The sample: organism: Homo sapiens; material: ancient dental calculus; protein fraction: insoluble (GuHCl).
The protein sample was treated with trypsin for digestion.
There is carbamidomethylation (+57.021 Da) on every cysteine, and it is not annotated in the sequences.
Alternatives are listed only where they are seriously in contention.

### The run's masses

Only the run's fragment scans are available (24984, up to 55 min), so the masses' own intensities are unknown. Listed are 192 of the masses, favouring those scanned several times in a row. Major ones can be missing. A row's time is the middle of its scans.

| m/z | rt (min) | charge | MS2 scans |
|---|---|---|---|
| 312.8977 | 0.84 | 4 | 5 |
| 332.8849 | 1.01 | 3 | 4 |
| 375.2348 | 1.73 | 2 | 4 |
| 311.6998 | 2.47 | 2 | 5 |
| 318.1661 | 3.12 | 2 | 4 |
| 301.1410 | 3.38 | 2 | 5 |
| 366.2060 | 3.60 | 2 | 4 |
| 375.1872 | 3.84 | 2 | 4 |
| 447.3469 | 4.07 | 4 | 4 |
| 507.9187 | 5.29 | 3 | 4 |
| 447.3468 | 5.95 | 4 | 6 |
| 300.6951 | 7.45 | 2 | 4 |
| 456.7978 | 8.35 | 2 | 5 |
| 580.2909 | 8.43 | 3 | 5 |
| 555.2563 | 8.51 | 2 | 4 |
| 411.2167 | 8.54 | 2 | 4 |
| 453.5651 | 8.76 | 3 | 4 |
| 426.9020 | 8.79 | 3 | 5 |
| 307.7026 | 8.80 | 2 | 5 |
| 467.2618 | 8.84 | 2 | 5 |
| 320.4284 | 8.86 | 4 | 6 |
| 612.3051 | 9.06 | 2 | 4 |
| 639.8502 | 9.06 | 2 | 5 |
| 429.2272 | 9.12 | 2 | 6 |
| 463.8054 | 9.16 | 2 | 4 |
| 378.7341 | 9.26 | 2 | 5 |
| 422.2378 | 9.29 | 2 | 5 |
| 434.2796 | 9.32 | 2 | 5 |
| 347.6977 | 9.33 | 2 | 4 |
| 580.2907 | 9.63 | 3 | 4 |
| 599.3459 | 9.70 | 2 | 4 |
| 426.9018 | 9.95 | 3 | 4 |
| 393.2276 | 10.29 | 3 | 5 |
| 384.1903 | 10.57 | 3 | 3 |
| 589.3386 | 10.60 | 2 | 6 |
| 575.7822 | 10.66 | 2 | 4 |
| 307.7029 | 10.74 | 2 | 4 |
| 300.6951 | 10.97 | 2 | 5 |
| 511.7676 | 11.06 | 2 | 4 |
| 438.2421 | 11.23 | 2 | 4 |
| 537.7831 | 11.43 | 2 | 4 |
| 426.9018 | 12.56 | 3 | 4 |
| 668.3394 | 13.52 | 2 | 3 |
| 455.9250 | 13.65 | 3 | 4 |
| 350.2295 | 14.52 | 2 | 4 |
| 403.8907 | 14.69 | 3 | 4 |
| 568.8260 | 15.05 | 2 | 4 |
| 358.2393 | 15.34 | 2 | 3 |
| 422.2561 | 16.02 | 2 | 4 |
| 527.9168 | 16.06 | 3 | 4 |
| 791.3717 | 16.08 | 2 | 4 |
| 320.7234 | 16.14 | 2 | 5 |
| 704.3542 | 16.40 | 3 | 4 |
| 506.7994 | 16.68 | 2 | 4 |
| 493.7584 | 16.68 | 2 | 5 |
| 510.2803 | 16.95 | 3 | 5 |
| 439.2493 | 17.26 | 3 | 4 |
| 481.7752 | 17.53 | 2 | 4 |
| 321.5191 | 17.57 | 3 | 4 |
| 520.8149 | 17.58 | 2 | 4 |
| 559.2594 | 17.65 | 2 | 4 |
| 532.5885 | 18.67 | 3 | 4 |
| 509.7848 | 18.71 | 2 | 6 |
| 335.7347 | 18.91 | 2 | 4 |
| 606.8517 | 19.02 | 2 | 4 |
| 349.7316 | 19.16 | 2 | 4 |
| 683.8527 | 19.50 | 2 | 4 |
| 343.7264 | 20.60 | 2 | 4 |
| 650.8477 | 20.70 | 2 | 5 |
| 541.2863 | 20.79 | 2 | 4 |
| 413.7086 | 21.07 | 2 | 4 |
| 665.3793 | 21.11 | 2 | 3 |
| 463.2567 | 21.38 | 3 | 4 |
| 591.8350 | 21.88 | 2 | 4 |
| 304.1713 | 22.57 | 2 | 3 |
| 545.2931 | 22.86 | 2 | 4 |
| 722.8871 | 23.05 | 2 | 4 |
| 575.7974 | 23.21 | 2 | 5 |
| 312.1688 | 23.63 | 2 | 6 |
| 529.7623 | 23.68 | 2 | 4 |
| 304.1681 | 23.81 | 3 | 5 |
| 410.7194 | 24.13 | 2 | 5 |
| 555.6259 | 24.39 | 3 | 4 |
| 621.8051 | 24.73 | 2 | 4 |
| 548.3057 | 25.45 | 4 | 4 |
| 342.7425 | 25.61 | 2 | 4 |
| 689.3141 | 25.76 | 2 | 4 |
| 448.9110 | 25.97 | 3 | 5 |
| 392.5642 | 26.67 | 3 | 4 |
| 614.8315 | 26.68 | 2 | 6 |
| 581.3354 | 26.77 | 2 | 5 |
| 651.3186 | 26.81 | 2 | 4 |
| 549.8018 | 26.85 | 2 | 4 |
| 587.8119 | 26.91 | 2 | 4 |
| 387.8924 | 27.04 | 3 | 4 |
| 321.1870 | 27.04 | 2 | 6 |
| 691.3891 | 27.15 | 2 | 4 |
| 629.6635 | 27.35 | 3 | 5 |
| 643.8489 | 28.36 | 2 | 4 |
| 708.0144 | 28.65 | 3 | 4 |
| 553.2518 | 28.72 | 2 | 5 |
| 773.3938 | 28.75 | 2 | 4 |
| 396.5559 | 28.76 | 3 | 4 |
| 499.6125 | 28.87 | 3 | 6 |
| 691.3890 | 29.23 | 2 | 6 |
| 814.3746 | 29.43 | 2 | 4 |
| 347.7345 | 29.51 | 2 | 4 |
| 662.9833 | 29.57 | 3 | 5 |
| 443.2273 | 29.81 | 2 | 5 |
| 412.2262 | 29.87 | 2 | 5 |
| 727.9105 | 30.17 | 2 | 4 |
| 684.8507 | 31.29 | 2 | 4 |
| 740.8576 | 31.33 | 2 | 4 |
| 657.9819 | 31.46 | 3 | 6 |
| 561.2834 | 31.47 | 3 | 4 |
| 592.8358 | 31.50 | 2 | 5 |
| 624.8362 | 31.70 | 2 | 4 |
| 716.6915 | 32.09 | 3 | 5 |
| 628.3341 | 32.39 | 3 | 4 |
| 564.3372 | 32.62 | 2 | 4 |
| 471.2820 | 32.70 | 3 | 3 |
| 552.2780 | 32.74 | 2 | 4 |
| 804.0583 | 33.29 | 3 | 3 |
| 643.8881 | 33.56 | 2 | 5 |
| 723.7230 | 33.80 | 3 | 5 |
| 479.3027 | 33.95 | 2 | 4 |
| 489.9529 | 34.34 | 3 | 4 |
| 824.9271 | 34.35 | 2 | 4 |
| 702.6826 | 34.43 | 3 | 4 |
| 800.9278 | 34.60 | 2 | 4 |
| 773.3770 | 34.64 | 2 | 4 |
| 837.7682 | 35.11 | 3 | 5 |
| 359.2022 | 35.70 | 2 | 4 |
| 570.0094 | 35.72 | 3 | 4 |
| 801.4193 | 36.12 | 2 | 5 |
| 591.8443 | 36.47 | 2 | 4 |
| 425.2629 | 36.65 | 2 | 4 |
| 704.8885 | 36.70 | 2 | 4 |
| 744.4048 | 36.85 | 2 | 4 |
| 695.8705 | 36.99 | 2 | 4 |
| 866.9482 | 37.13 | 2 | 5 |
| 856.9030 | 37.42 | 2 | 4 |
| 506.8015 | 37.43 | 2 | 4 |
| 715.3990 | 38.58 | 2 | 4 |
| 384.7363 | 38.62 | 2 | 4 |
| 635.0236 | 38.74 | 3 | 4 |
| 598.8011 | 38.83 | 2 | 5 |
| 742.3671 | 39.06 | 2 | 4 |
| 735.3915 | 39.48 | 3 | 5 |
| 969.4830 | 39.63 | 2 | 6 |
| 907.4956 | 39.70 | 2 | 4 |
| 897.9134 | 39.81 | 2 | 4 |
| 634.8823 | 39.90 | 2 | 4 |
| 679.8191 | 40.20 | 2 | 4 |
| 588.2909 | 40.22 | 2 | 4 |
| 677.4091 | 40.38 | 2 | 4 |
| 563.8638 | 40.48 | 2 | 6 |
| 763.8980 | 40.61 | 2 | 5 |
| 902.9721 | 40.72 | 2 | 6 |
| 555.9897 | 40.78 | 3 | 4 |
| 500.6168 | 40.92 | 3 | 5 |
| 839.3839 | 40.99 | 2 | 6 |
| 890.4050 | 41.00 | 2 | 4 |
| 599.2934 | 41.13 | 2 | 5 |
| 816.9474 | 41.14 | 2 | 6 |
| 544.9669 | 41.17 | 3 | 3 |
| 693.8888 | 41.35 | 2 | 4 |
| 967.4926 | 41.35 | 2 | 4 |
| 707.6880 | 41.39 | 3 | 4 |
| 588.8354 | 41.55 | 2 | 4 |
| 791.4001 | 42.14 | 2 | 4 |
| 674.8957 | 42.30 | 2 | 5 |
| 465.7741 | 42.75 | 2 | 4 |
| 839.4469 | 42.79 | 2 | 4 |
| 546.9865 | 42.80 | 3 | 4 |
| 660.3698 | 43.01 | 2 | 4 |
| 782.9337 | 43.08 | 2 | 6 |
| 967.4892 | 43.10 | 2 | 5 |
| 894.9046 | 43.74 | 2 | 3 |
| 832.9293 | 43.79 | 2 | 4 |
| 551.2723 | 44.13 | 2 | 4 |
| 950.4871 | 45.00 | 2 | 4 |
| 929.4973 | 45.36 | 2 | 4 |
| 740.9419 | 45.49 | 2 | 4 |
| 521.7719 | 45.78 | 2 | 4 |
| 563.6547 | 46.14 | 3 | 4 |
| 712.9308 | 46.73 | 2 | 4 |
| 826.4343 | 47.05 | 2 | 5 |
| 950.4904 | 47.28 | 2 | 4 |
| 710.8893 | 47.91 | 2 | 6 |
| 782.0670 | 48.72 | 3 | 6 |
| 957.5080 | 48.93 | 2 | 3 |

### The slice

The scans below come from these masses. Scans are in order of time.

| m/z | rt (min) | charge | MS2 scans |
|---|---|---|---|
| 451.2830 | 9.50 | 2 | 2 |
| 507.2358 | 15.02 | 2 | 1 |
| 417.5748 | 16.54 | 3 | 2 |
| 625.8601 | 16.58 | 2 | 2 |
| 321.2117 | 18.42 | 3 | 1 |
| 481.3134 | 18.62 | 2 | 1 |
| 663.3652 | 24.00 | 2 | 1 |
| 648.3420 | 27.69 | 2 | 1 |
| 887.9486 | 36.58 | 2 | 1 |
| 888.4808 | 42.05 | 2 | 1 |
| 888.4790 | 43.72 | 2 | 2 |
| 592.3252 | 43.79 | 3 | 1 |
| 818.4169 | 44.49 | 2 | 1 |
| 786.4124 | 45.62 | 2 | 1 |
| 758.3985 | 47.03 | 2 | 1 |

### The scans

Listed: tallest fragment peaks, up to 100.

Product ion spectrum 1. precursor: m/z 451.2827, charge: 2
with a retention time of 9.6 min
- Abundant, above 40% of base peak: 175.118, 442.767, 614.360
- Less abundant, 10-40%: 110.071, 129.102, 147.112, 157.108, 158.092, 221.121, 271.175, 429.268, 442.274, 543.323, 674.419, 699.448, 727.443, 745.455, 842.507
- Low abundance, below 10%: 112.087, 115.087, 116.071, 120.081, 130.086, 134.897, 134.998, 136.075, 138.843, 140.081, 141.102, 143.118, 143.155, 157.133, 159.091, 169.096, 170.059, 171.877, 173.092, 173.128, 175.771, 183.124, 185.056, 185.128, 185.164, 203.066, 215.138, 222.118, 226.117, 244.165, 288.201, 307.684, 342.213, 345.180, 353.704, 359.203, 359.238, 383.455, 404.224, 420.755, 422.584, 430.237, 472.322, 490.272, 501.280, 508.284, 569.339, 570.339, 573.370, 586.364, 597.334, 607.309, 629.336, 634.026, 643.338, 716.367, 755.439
Ranked matches:
1. RATTLALR (99%)
Peak annotations: {"imm(R-NH3)": 112.087, "y1-H2O": 157.108, "internal LA-CO": 157.133, "y1-NH3": 158.092, "internal AT": 173.092, "y1": 175.118, "internal LA": 185.128, "internal TL": 215.138, "y2-NH3": 271.175, "y2": 288.201, "b6 2+": 307.684, "y3-NH3": 342.213, "y3": 359.238, "b4": 430.237, "parent-H2O 2+": 442.274, "parent-NH3 2+": 442.767, "y4": 472.322, "b5": 543.323, "y5": 573.370, "a6": 586.364, "b6-NH3": 597.334, "b6": 614.360, "y6": 674.419, "a7": 699.448, "b7": 727.443, "y7": 745.455}

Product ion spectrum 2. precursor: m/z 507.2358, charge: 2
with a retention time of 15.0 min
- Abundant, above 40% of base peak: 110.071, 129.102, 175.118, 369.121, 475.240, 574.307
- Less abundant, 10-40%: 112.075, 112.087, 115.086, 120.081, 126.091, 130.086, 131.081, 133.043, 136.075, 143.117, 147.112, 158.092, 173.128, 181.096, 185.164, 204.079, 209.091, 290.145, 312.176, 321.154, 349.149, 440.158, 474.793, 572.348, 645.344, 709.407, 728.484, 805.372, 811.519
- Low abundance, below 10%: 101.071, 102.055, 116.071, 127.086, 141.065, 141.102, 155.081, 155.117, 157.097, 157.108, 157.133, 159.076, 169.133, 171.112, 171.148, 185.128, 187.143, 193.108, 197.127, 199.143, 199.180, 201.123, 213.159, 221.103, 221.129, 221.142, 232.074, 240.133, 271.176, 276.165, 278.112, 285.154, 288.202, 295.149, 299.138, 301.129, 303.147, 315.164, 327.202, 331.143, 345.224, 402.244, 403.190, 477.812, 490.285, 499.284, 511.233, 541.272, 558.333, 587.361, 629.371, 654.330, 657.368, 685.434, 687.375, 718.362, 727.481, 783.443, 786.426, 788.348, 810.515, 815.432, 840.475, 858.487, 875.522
Ranked matches:
1. (-17.03)-QPCAVYHR (99%)
Peak annotations: {"imm(Q)": 101.071, "imm(H)": 110.071, "imm(R-NH3)": 112.087, "imm(C(cam))": 133.043, "imm(Y)": 136.075, "internal AV-CO": 143.117, "y1-H2O": 157.108, "y1-NH3": 158.092, "internal AV": 171.112, "y1": 175.118, "a2": 181.096, "internal CA-CO": 204.079, "b2": 209.091, "internal CA": 232.074, "y2-NH3": 295.149, "internal YH": 301.129, "y2": 312.176, "internal CAV": 331.143, "b3": 369.121, "y6 2+": 403.190, "b4": 440.158, "y3": 475.240, "y4": 574.307, "y5": 645.344, "y6-NH3": 788.348, "y6": 805.372}

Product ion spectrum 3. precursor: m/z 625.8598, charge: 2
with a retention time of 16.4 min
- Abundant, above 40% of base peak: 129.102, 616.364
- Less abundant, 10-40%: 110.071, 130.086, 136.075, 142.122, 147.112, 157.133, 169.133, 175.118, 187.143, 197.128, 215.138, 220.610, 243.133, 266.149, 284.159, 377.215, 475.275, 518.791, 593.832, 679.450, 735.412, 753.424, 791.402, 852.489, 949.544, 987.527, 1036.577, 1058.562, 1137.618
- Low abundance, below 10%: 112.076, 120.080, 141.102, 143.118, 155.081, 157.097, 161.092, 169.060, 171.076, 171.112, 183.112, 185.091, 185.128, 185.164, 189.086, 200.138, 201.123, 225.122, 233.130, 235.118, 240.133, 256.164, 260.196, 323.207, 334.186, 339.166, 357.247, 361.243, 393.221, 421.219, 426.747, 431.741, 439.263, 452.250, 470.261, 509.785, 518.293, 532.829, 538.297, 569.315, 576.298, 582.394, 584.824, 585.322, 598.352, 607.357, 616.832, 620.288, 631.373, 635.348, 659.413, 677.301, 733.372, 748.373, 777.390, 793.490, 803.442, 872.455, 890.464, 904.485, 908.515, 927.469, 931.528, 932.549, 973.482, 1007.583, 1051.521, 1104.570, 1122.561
Ranked matches:
1. ITSPVHPGTTLK (99%)
Peak annotations: {"imm(H)": 110.071, "y1-H2O": 129.102, "y1-NH3": 130.086, "y1": 147.112, "internal PG": 155.081, "internal SP-CO": 157.097, "internal TS-CO": 161.092, "internal TS-H2O": 171.076, "internal SP": 185.091, "a2": 187.143, "internal TS": 189.086, "b2-H2O": 197.128, "b2": 215.138, "internal HP": 235.118, "y2": 260.196, "b3-H2O": 284.159, "internal PVH": 334.186, "y3": 361.243, "y7 2+": 377.215, "internal SPVH": 421.219, "y8 2+": 426.747, "internal PGTTL": 470.261, "y9 2+": 475.275, "y10-H2O 2+": 509.785, "y10 2+": 518.791, "y11 2+": 569.315, "y6-H2O": 598.352, "a6": 607.357, "y6": 616.364, "b6": 635.348, "y7-H2O": 735.412, "y7": 753.424, "y8": 852.489, "b9-H2O": 872.455, "b9": 890.464, "y9-H2O": 931.528, "y9": 949.544, "y10": 1036.577, "y11": 1137.618}

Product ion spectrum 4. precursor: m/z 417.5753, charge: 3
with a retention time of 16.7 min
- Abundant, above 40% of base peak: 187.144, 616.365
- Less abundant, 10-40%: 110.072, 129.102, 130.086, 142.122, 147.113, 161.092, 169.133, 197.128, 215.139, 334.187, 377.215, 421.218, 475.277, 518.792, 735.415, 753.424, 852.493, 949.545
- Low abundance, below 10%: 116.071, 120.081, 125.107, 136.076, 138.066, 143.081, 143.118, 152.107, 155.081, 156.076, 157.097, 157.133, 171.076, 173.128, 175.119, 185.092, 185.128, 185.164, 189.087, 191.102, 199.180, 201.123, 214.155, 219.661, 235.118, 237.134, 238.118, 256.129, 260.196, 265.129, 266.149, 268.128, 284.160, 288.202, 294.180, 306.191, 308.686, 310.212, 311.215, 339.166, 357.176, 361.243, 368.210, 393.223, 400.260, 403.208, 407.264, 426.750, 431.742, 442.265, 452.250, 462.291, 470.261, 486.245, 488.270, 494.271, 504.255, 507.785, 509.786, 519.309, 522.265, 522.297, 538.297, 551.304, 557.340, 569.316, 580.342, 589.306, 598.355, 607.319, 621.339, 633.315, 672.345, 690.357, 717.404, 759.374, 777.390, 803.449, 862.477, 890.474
The same neutral mass as scan 3, in a different charge state and at about the same time. Shared peaks include scan 3's y7, y7 2+, y8, y8 2+, y9, y9 2+, y10 2+ and y11 2+.
Ranked matches:
1. ITSPVHPGTTLK (99%)
Peak annotations: {"imm(H)": 110.072, "y1-H2O": 129.102, "y1-NH3": 130.086, "y1": 147.113, "internal PG": 155.081, "internal SP-CO": 157.097, "internal TS-CO": 161.092, "internal TS-H2O": 171.076, "internal SP": 185.092, "a2": 187.144, "internal TS": 189.087, "b2-H2O": 197.128, "b2": 215.139, "internal HP": 235.118, "internal VH": 237.134, "internal PGT-H2O": 238.118, "internal PGT": 256.129, "y2": 260.196, "b3-H2O": 284.160, "y6 2+": 308.686, "internal PVH": 334.187, "internal PGTT": 357.176, "y3": 361.243, "y7-H2O 2+": 368.210, "y7 2+": 377.215, "internal SPVH": 421.218, "y8 2+": 426.750, "y4": 462.291, "internal PGTTL": 470.261, "y9 2+": 475.277, "y10-H2O 2+": 509.786, "y10 2+": 518.792, "y5": 519.309, "y11 2+": 569.316, "internal PVHPGT": 589.306, "y6-H2O": 598.355, "y6": 616.365, "y7-H2O": 735.415, "y7": 753.424, "y8": 852.493, "a9": 862.477, "b9": 890.474, "y9": 949.545}

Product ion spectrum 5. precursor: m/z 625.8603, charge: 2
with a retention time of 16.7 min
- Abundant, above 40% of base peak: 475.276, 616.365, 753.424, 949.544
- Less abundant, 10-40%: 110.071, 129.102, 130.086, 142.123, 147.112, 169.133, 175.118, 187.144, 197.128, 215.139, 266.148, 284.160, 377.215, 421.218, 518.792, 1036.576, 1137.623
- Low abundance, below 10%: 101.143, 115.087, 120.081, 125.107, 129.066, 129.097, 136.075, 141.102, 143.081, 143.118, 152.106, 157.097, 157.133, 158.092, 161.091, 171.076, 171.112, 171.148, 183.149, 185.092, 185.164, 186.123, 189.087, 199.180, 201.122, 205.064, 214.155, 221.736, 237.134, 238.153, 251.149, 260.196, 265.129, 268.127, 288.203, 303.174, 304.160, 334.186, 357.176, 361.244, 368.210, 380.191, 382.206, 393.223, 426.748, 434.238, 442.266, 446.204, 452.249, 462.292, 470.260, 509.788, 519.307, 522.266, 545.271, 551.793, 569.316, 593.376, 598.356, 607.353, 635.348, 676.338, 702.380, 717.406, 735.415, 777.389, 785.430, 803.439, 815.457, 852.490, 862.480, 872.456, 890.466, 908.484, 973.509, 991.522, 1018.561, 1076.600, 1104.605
The same precursor as scan 3 and at about the same time. The peaks in common include that scan's y8, y8 2+, y9, y9 2+, y10, y10 2+, y11 and y11 2+.
Ranked matches:
1. ITSPVHPGTTLK (99%)
Peak annotations: {"imm(H)": 110.071, "y1-H2O": 129.102, "y1-NH3": 130.086, "y1": 147.112, "internal SP-CO": 157.097, "internal TS-CO": 161.091, "internal TS-H2O": 171.076, "internal SP": 185.092, "a2": 187.144, "internal TS": 189.087, "b2-H2O": 197.128, "b2": 215.139, "internal VH": 237.134, "y2": 260.196, "b3-H2O": 284.160, "internal PVH": 334.186, "internal PGTT": 357.176, "y3": 361.244, "y7-H2O 2+": 368.210, "y7 2+": 377.215, "internal SPVH": 421.218, "y8 2+": 426.748, "y4": 462.292, "internal PGTTL": 470.260, "y9 2+": 475.276, "y10-H2O 2+": 509.788, "y10 2+": 518.792, "y5": 519.307, "y11 2+": 569.316, "y6-H2O": 598.356, "a6": 607.353, "y6": 616.365, "b6": 635.348, "y7-H2O": 735.415, "y7": 753.424, "y8": 852.490, "a9": 862.480, "b9-H2O": 872.456, "b9": 890.466, "y9": 949.544, "b10-H2O": 973.509, "b10": 991.522, "y10-H2O": 1018.561, "y10": 1036.576, "b11": 1104.605, "y11": 1137.623}

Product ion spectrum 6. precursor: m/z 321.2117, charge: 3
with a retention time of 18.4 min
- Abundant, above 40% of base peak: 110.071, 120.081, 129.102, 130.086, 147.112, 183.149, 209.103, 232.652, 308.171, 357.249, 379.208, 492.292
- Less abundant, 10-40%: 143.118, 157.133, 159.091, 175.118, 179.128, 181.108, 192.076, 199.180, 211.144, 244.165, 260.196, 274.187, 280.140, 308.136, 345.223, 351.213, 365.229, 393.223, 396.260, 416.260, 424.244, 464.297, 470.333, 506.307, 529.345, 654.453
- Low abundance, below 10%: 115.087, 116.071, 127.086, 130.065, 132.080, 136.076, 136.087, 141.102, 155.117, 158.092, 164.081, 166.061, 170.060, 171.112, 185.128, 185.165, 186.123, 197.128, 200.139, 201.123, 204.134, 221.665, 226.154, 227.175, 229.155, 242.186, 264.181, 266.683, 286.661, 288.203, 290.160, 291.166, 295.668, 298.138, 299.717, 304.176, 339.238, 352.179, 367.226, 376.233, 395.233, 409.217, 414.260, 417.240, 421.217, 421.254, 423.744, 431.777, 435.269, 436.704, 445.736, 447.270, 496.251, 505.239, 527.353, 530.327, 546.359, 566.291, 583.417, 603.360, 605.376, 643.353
Ranked matches:
1. VAHAILPIK (99%)
Peak annotations: {"imm(H)": 110.071, "y1-H2O": 129.102, "y1-NH3": 130.086, "a2": 143.118, "y1": 147.112, "b2": 171.112, "y3 2+": 179.128, "y2-H2O": 242.186, "y2": 260.196, "internal AHA": 280.140, "b3-H2O": 290.160, "b3": 308.171, "y3-H2O": 339.238, "a4": 351.213, "y3": 357.249, "b4": 379.208, "internal AHAI": 393.223, "y7 2+": 396.260, "y8 2+": 431.777, "internal HAIL": 435.269, "a5": 464.297, "y4": 470.333, "b5": 492.292, "y5": 583.417, "b6": 605.376, "y6": 654.453}

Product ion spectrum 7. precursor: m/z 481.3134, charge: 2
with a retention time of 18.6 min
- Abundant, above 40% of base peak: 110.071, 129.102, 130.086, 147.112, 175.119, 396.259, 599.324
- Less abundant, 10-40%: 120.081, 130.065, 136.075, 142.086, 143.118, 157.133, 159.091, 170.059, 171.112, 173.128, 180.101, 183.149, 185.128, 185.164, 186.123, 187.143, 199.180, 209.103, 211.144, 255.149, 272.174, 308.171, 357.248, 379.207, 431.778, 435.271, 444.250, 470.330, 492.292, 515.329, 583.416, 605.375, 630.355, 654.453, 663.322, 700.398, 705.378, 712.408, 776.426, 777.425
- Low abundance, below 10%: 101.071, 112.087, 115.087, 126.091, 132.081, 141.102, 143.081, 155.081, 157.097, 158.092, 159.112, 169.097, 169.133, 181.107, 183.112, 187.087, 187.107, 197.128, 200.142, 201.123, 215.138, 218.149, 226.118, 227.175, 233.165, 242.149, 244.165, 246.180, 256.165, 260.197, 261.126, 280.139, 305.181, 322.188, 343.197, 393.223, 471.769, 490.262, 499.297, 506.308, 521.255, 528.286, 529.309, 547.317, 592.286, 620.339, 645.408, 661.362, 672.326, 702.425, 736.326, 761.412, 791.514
Same neutral mass as scan 6, in a different charge state and at about the same time. Recurring here: scan 6's y1, y2, y3, y4, y5, y6, y7 2+ and y8 2+.
Ranked matches:
1. VAHAILPIK (99%)
Peak annotations: {"imm(H)": 110.071, "y1-H2O": 129.102, "y1-NH3": 130.086, "a2": 143.118, "y1": 147.112, "b2": 171.112, "y2": 260.197, "internal AHA": 280.139, "b3": 308.171, "internal HAI": 322.188, "y3": 357.248, "b4": 379.207, "internal AHAI": 393.223, "y7 2+": 396.259, "y8 2+": 431.778, "internal HAIL": 435.271, "y4": 470.330, "b5": 492.292, "y5": 583.416, "b6": 605.375, "y6": 654.453, "b7": 702.425, "y7": 791.514}

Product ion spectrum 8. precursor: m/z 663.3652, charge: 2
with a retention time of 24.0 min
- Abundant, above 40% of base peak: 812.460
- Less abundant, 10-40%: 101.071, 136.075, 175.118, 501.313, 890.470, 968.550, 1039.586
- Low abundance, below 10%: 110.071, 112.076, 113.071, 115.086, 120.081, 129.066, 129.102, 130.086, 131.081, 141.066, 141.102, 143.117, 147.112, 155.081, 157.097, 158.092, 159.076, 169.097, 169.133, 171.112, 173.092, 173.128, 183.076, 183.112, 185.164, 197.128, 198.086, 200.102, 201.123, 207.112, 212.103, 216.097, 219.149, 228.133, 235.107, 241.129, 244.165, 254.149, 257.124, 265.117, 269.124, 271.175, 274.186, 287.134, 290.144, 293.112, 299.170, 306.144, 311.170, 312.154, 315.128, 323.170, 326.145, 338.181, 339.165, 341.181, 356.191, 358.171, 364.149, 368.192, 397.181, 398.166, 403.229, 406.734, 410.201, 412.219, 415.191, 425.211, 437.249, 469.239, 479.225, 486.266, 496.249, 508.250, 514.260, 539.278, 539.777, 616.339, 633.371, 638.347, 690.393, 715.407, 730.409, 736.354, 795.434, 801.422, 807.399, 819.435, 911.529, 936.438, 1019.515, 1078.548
Ranked matches:
1. ASQAGVPVDVQVR (99%)
Peak annotations: {"imm(Q)": 101.071, "internal AG": 129.066, "internal GV-CO": 129.102, "a2": 131.081, "b2-H2O": 141.066, "internal GV": 157.097, "y1-NH3": 158.092, "b2": 159.076, "internal VP-CO": 169.133, "y1": 175.118, "internal VP": 197.128, "internal SQ-H2O": 198.086, "internal QA": 200.102, "internal SQ": 216.097, "internal VQ": 228.133, "internal GVP": 254.149, "internal QAG": 257.124, "b3-H2O": 269.124, "y2": 274.186, "b3": 287.134, "internal PVD": 312.154, "internal QAGV": 356.191, "b4": 358.171, "b5-H2O": 397.181, "b5-NH3": 398.166, "y7 2+": 406.734, "b5": 415.191, "a6": 486.266, "b6-H2O": 496.249, "y4": 501.313, "b6": 514.260, "internal PVDVQ": 539.278, "y5": 616.339, "internal PVDVQV": 638.347, "y6": 715.407, "y7-NH3": 795.434, "b9-H2O": 807.399, "y7": 812.460, "y8": 911.529, "y9": 968.550, "y10": 1039.586}

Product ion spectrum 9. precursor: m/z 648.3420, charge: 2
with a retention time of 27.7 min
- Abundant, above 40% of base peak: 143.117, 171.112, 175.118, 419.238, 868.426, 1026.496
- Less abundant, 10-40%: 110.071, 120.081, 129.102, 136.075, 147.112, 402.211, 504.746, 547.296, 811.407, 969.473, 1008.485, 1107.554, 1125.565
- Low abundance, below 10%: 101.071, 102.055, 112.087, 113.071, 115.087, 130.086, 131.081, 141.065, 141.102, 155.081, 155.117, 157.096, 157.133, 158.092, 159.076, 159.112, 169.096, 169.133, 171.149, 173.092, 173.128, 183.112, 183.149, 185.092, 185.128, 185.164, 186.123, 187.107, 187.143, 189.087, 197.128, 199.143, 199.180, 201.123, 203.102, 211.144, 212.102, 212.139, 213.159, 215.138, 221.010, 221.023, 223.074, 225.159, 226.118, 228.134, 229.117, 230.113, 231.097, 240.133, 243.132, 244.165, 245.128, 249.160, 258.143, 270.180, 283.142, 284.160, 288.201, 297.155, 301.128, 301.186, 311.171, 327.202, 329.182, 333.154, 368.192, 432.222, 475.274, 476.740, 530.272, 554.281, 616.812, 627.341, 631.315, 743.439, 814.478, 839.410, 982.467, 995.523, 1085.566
Ranked matches:
1. AVVGTGYTQPFR (99%)
Peak annotations: {"imm(Q)": 101.071, "imm(R-NH3)": 112.087, "imm(F)": 120.081, "internal VG-CO": 129.102, "internal GT-CO": 131.081, "imm(Y)": 136.075, "internal GT-H2O": 141.065, "a2": 143.117, "internal VG": 157.096, "y1-NH3": 158.092, "internal GT": 159.076, "b2": 171.112, "internal VV-CO": 171.149, "y1": 175.118, "internal VV": 199.143, "internal TQ-H2O": 212.102, "internal QP": 226.118, "internal TQ": 230.113, "internal VGT-H2O": 240.133, "internal PF": 245.128, "internal VGT": 258.143, "b3": 270.180, "b4": 327.202, "y3-NH3": 402.211, "y3": 419.238, "y9-H2O 2+": 504.746, "y4-NH3": 530.272, "y4": 547.296, "y10-H2O 2+": 554.281, "y5-NH3": 631.315, "y6": 811.407, "y7": 868.426, "y8": 969.473, "y9-H2O": 1008.485, "y9": 1026.496, "y10-H2O": 1107.554, "y10": 1125.565}

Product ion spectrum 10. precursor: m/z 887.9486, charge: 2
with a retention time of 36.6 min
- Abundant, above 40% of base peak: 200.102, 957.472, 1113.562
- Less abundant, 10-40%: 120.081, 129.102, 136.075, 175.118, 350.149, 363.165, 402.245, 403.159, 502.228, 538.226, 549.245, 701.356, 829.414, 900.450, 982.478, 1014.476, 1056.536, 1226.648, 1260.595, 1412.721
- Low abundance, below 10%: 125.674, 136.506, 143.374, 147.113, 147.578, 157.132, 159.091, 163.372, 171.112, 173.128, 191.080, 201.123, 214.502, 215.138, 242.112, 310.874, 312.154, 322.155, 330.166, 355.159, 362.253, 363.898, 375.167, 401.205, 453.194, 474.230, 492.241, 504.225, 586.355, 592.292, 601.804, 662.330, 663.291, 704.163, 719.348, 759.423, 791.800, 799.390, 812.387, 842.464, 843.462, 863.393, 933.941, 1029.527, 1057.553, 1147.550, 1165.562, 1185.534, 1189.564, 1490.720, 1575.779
Ranked matches:
1. AQYWLGVGAQPSDQVR (99%)
Peak annotations: {"imm(Y)": 136.075, "imm(W)": 159.091, "internal LG": 171.112, "y1": 175.118, "b2": 200.102, "internal YW-CO": 322.155, "internal YW": 350.149, "b3": 363.165, "y3": 402.245, "b4": 549.245, "b5": 662.330, "y6": 701.356, "b6": 719.348, "y7-NH3": 812.387, "y7": 829.414, "y8": 900.450, "y9": 957.472, "y10": 1056.536, "y11": 1113.562, "y12": 1226.648, "y13": 1412.721, "y14": 1575.779}

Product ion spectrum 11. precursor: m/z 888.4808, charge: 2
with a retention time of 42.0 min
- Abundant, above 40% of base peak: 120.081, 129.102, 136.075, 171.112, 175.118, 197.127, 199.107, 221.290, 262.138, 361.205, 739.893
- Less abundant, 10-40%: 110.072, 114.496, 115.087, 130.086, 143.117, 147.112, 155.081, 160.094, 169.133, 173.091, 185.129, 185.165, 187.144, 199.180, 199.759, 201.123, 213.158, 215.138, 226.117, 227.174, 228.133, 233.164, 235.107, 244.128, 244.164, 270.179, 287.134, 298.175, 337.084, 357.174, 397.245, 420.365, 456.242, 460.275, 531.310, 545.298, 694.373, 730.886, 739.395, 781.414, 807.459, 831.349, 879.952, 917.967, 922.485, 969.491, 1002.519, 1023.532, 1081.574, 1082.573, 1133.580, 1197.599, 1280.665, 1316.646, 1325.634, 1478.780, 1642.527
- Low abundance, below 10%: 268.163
Ranked matches:
1. VPTPTGSLTN(+0.98)LYAVVDK (90%)
Peak annotations: {"y1-H2O": 129.102, "y1-NH3": 130.086, "imm(Y)": 136.075, "internal AV-CO": 143.117, "y1": 147.112, "a2": 169.133, "internal AV": 171.112, "internal LT-CO": 187.144, "b2": 197.127, "internal PT": 199.107, "internal SL": 201.123, "internal LT": 215.138, "internal YA": 235.107, "y2-H2O": 244.128, "y2": 262.138, "a3": 270.179, "b3": 298.175, "internal TPTG": 357.174, "y3": 361.205, "internal PTGSL": 456.242, "y4": 460.275, "y5": 531.310, "y6": 694.373, "y14-H2O 2+": 730.886, "y14 2+": 739.893, "y15-H2O 2+": 781.414, "y7": 807.459, "parent-NH3 2+": 879.952, "y8": 922.485, "b10": 969.491, "y9": 1023.532, "b11": 1082.573, "y12": 1280.665, "y14": 1478.780}

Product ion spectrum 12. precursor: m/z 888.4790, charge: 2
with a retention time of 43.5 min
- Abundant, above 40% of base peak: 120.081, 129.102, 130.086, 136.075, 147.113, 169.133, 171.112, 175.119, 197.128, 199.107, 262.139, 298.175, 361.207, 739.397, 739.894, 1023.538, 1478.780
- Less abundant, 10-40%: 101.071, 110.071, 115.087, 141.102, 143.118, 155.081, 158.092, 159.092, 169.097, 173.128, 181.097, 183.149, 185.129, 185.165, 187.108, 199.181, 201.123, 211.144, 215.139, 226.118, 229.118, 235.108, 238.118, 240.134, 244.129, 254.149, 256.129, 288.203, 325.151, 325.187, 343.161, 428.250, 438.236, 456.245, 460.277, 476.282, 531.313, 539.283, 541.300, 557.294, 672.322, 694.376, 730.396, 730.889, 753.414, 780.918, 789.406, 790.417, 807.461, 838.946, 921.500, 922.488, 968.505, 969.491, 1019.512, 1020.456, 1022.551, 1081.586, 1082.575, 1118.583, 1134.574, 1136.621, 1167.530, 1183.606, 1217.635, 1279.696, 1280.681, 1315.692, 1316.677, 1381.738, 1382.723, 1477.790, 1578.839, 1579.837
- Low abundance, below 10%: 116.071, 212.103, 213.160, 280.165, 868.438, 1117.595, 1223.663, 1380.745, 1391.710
Same precursor as scan 11. Recurring here: that scan's y5, y6, y7, y8, y9, y12, y14 and y14 2+.
Ranked matches:
1. VPTPTGSLTN(+0.98)LYAVVDK (99%)
Peak annotations: {"y1-H2O": 129.102, "y1-NH3": 130.086, "imm(Y)": 136.075, "internal AV-CO": 143.118, "y1": 147.113, "a2": 169.133, "internal AV": 171.112, "internal SL-CO": 173.128, "internal PT-H2O": 181.097, "b2": 197.128, "internal PT": 199.107, "internal SL": 201.123, "internal LT": 215.139, "internal N(+0.98)L": 229.118, "internal YA": 235.108, "internal PTG-H2O": 238.118, "y2-H2O": 244.129, "internal PTG": 256.129, "y2": 262.139, "b3-H2O": 280.165, "b3": 298.175, "internal PTGS": 343.161, "y3": 361.207, "internal PTGSL": 456.245, "y4": 460.277, "y5": 531.313, "internal PTGSLT": 557.294, "y6": 694.376, "y14-H2O 2+": 730.889, "y14 2+": 739.894, "b8": 753.414, "y15 2+": 790.417, "y7": 807.461, "y16 2+": 838.946, "y8": 922.488, "b10": 969.491, "y9": 1023.538, "b11": 1082.575, "y10": 1136.621, "y11": 1223.663, "y12": 1280.681, "b13": 1316.677, "y13": 1381.738, "y14": 1478.780, "y15": 1579.837}

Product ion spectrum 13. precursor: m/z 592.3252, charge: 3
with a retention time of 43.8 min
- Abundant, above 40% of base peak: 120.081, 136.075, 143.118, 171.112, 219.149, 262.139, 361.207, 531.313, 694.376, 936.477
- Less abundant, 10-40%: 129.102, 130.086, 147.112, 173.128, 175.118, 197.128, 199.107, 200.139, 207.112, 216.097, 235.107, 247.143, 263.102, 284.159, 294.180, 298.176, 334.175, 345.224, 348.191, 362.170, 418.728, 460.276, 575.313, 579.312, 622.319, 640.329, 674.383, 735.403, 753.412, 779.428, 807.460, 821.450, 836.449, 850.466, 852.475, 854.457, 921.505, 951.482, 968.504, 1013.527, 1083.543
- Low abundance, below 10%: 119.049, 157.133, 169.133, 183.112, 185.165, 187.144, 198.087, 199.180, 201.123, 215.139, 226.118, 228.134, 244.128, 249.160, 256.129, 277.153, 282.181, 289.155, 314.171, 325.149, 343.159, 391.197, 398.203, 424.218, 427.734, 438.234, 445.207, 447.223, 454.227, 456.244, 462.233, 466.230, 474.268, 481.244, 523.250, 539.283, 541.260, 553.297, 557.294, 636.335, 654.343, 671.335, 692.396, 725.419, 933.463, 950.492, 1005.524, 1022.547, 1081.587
Relative to scan 12, this peptide measures about 0.99 Da lighter. Shared peaks include scan 12's b8, y1, y2, y3, y4, y5, y6 and y7. Moved by the same mass: that scan's b10 to 968.504, b11 to 1081.587, y8 to 921.505, y9 to 1022.547.
Ranked matches:
1. VPTPTGSLTNLYAVVDK (95%)
Peak annotations: {"y1-H2O": 129.102, "y1-NH3": 130.086, "imm(Y)": 136.075, "internal AV-CO": 143.118, "y1": 147.112, "a2": 169.133, "internal AV": 171.112, "internal SL-CO": 173.128, "internal SL-H2O": 183.112, "internal LT-CO": 187.144, "b2": 197.128, "internal TN-H2O": 198.087, "internal PT": 199.107, "internal NL-CO": 200.139, "internal SL": 201.123, "internal YA-CO": 207.112, "internal LT": 215.139, "internal TN": 216.097, "internal NL": 228.134, "internal YA": 235.107, "y2-H2O": 244.128, "internal LY-CO": 249.160, "internal PTG": 256.129, "y2": 262.139, "internal LY": 277.153, "b3": 298.176, "internal VVD": 314.171, "internal YAV": 334.175, "internal PTGS": 343.159, "internal LYA": 348.191, "y3": 361.207, "internal NLY": 391.197, "internal PTPTG": 454.227, "internal PTGSL": 456.244, "y4": 460.276, "internal NLYA": 462.233, "y5": 531.313, "internal PTPTGS": 541.260, "b6": 553.297, "internal PTGSLT": 557.294, "b7-H2O": 622.319, "b7": 640.329, "y6": 694.376, "a8": 725.419, "b8-H2O": 735.403, "b8": 753.412, "y7": 807.460, "b9-H2O": 836.449, "b9": 854.457, "y8": 921.505, "b10-H2O": 950.492, "b10-NH3": 951.482, "b10": 968.504, "y9-NH3": 1005.524, "y9": 1022.547, "b11": 1081.587}

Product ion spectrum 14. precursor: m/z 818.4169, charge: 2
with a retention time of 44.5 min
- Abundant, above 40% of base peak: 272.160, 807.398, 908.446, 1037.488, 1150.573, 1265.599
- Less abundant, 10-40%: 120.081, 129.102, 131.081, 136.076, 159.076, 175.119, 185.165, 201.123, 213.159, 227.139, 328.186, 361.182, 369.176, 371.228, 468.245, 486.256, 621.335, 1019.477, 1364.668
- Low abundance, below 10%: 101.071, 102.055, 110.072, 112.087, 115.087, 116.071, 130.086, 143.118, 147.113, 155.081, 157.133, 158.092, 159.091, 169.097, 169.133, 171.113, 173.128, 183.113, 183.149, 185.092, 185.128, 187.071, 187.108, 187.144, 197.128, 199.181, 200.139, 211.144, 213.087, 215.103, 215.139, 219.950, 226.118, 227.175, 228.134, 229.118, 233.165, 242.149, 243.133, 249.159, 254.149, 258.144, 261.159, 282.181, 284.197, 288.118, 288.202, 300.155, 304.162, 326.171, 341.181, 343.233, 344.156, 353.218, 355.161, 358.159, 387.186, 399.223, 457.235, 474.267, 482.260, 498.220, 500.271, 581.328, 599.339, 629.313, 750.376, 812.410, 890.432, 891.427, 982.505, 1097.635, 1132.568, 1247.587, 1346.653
Ranked matches:
1. SALVDLETGEFIGER (99%)
Peak annotations: {"imm(E)": 102.055, "imm(R-NH3)": 112.087, "imm(F)": 120.081, "a2": 131.081, "internal IG-CO": 143.118, "internal AL-CO": 157.133, "y1-NH3": 158.092, "b2": 159.076, "internal IG": 171.113, "y1": 175.119, "internal AL": 185.128, "internal LV-CO": 185.165, "internal GE": 187.071, "internal VD-CO": 187.108, "internal DL-CO": 201.123, "internal LV": 213.159, "internal VD": 215.103, "internal LE-CO": 215.139, "internal DL": 229.118, "internal FI-CO": 233.165, "internal LE": 243.133, "b3-H2O": 254.149, "internal FI": 261.159, "b3": 272.160, "internal ALV": 284.197, "internal ETG": 288.118, "internal IGE": 300.155, "y2": 304.162, "internal LVD": 328.186, "a4": 343.233, "y3-NH3": 344.156, "b4-H2O": 353.218, "internal DLE": 358.159, "y3": 361.182, "b4": 371.228, "internal ALVD": 399.223, "y4-NH3": 457.235, "b5-H2O": 468.245, "y4": 474.267, "b5": 486.256, "b6-H2O": 581.328, "b6": 599.339, "y5": 621.335, "y6": 750.376, "y7": 807.398, "y8-H2O": 890.432, "y8-NH3": 891.427, "y8": 908.446, "y9-H2O": 1019.477, "y9": 1037.488, "y10-H2O": 1132.568, "y10": 1150.573, "y11-H2O": 1247.587, "y11": 1265.599, "y12-H2O": 1346.653, "y12": 1364.668}

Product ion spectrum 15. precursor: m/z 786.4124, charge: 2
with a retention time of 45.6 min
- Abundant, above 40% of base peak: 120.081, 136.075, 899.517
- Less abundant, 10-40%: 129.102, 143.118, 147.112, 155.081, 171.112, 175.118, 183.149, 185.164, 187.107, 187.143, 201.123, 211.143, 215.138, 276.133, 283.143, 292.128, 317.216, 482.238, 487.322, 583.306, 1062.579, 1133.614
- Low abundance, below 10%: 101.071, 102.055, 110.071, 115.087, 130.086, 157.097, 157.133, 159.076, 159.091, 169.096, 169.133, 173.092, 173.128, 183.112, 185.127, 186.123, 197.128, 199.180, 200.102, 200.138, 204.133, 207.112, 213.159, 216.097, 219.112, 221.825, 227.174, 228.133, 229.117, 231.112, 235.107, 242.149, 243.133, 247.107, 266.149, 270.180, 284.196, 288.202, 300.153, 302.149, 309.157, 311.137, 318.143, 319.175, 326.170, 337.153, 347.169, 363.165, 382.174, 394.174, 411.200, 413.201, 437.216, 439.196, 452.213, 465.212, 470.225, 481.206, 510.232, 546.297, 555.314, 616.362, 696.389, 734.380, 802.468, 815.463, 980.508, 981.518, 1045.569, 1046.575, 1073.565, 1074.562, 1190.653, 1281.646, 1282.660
Ranked matches:
1. GAFYAYPSVEGILGK (99%)
Peak annotations: {"a2": 101.071, "imm(E)": 102.055, "imm(F)": 120.081, "y1-H2O": 129.102, "y1-NH3": 130.086, "imm(Y)": 136.075, "y1": 147.112, "y2-H2O": 186.123, "y2-NH3": 187.107, "y2": 204.133, "b3": 276.133, "internal GIL": 284.196, "internal EGI": 300.153, "y3": 317.216, "internal AFY": 382.174, "a4": 411.200, "internal PSVE": 413.201, "b4": 439.196, "internal PSVEG": 470.225, "a5": 482.238, "y5": 487.322, "b5": 510.232, "internal PSVEGI": 583.306, "y6": 616.362, "y8": 802.468, "y9": 899.517, "y10": 1062.579, "y11": 1133.614}

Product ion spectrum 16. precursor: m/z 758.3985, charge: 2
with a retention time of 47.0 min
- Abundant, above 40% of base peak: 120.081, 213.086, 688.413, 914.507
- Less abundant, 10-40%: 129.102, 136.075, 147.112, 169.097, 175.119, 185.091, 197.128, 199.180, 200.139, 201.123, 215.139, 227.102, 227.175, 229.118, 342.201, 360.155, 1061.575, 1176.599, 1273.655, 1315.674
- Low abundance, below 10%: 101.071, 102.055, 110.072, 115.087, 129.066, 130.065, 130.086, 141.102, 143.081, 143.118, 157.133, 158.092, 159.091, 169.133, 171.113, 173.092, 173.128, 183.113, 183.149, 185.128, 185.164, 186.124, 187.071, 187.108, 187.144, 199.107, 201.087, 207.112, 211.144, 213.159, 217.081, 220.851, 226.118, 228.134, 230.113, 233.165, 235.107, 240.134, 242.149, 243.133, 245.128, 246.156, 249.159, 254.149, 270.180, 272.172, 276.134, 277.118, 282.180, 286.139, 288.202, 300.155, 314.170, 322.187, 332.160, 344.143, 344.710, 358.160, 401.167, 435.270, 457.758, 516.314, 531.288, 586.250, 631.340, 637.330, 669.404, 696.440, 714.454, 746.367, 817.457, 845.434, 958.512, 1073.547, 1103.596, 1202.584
Ranked matches:
1. EIPDFPEPGVLFR (99%)
Peak annotations: {"a1": 102.055, "imm(F)": 120.081, "y1-NH3": 158.092, "y1": 175.119, "a2": 215.139, "b2": 243.133, "internal PGV": 254.149, "internal GVL": 270.180, "y2": 322.187, "y6 2+": 344.710, "internal PDF": 360.155, "y3": 435.270, "y8 2+": 457.758, "y9 2+": 531.288, "internal PDFPE": 586.250, "y11 2+": 637.330, "y6": 688.413, "y7": 817.457, "y8": 914.507, "y9": 1061.575, "y10": 1176.599, "y11": 1273.655}

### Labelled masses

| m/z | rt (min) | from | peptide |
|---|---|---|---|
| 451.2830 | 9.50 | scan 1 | RATTLALR |
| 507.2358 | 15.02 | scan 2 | (-17.03)-QPCAVYHR |
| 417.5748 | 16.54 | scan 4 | ITSPVHPGTTLK |
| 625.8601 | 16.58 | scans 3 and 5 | ITSPVHPGTTLK |
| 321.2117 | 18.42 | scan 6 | VAHAILPIK |
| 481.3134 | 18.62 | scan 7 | VAHAILPIK |
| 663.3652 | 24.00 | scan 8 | ASQAGVPVDVQVR |
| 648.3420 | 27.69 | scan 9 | AVVGTGYTQPFR |
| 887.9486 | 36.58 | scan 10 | AQYWLGVGAQPSDQVR |
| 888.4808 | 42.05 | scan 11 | VPTPTGSLTN(+0.98)LYAVVDK |
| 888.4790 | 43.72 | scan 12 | VPTPTGSLTN(+0.98)LYAVVDK |
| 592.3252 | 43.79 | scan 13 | VPTPTGSLTNLYAVVDK |
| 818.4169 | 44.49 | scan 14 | SALVDLETGEFIGER |
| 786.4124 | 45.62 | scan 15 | GAFYAYPSVEGILGK |
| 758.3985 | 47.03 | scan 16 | EIPDFPEPGVLFR |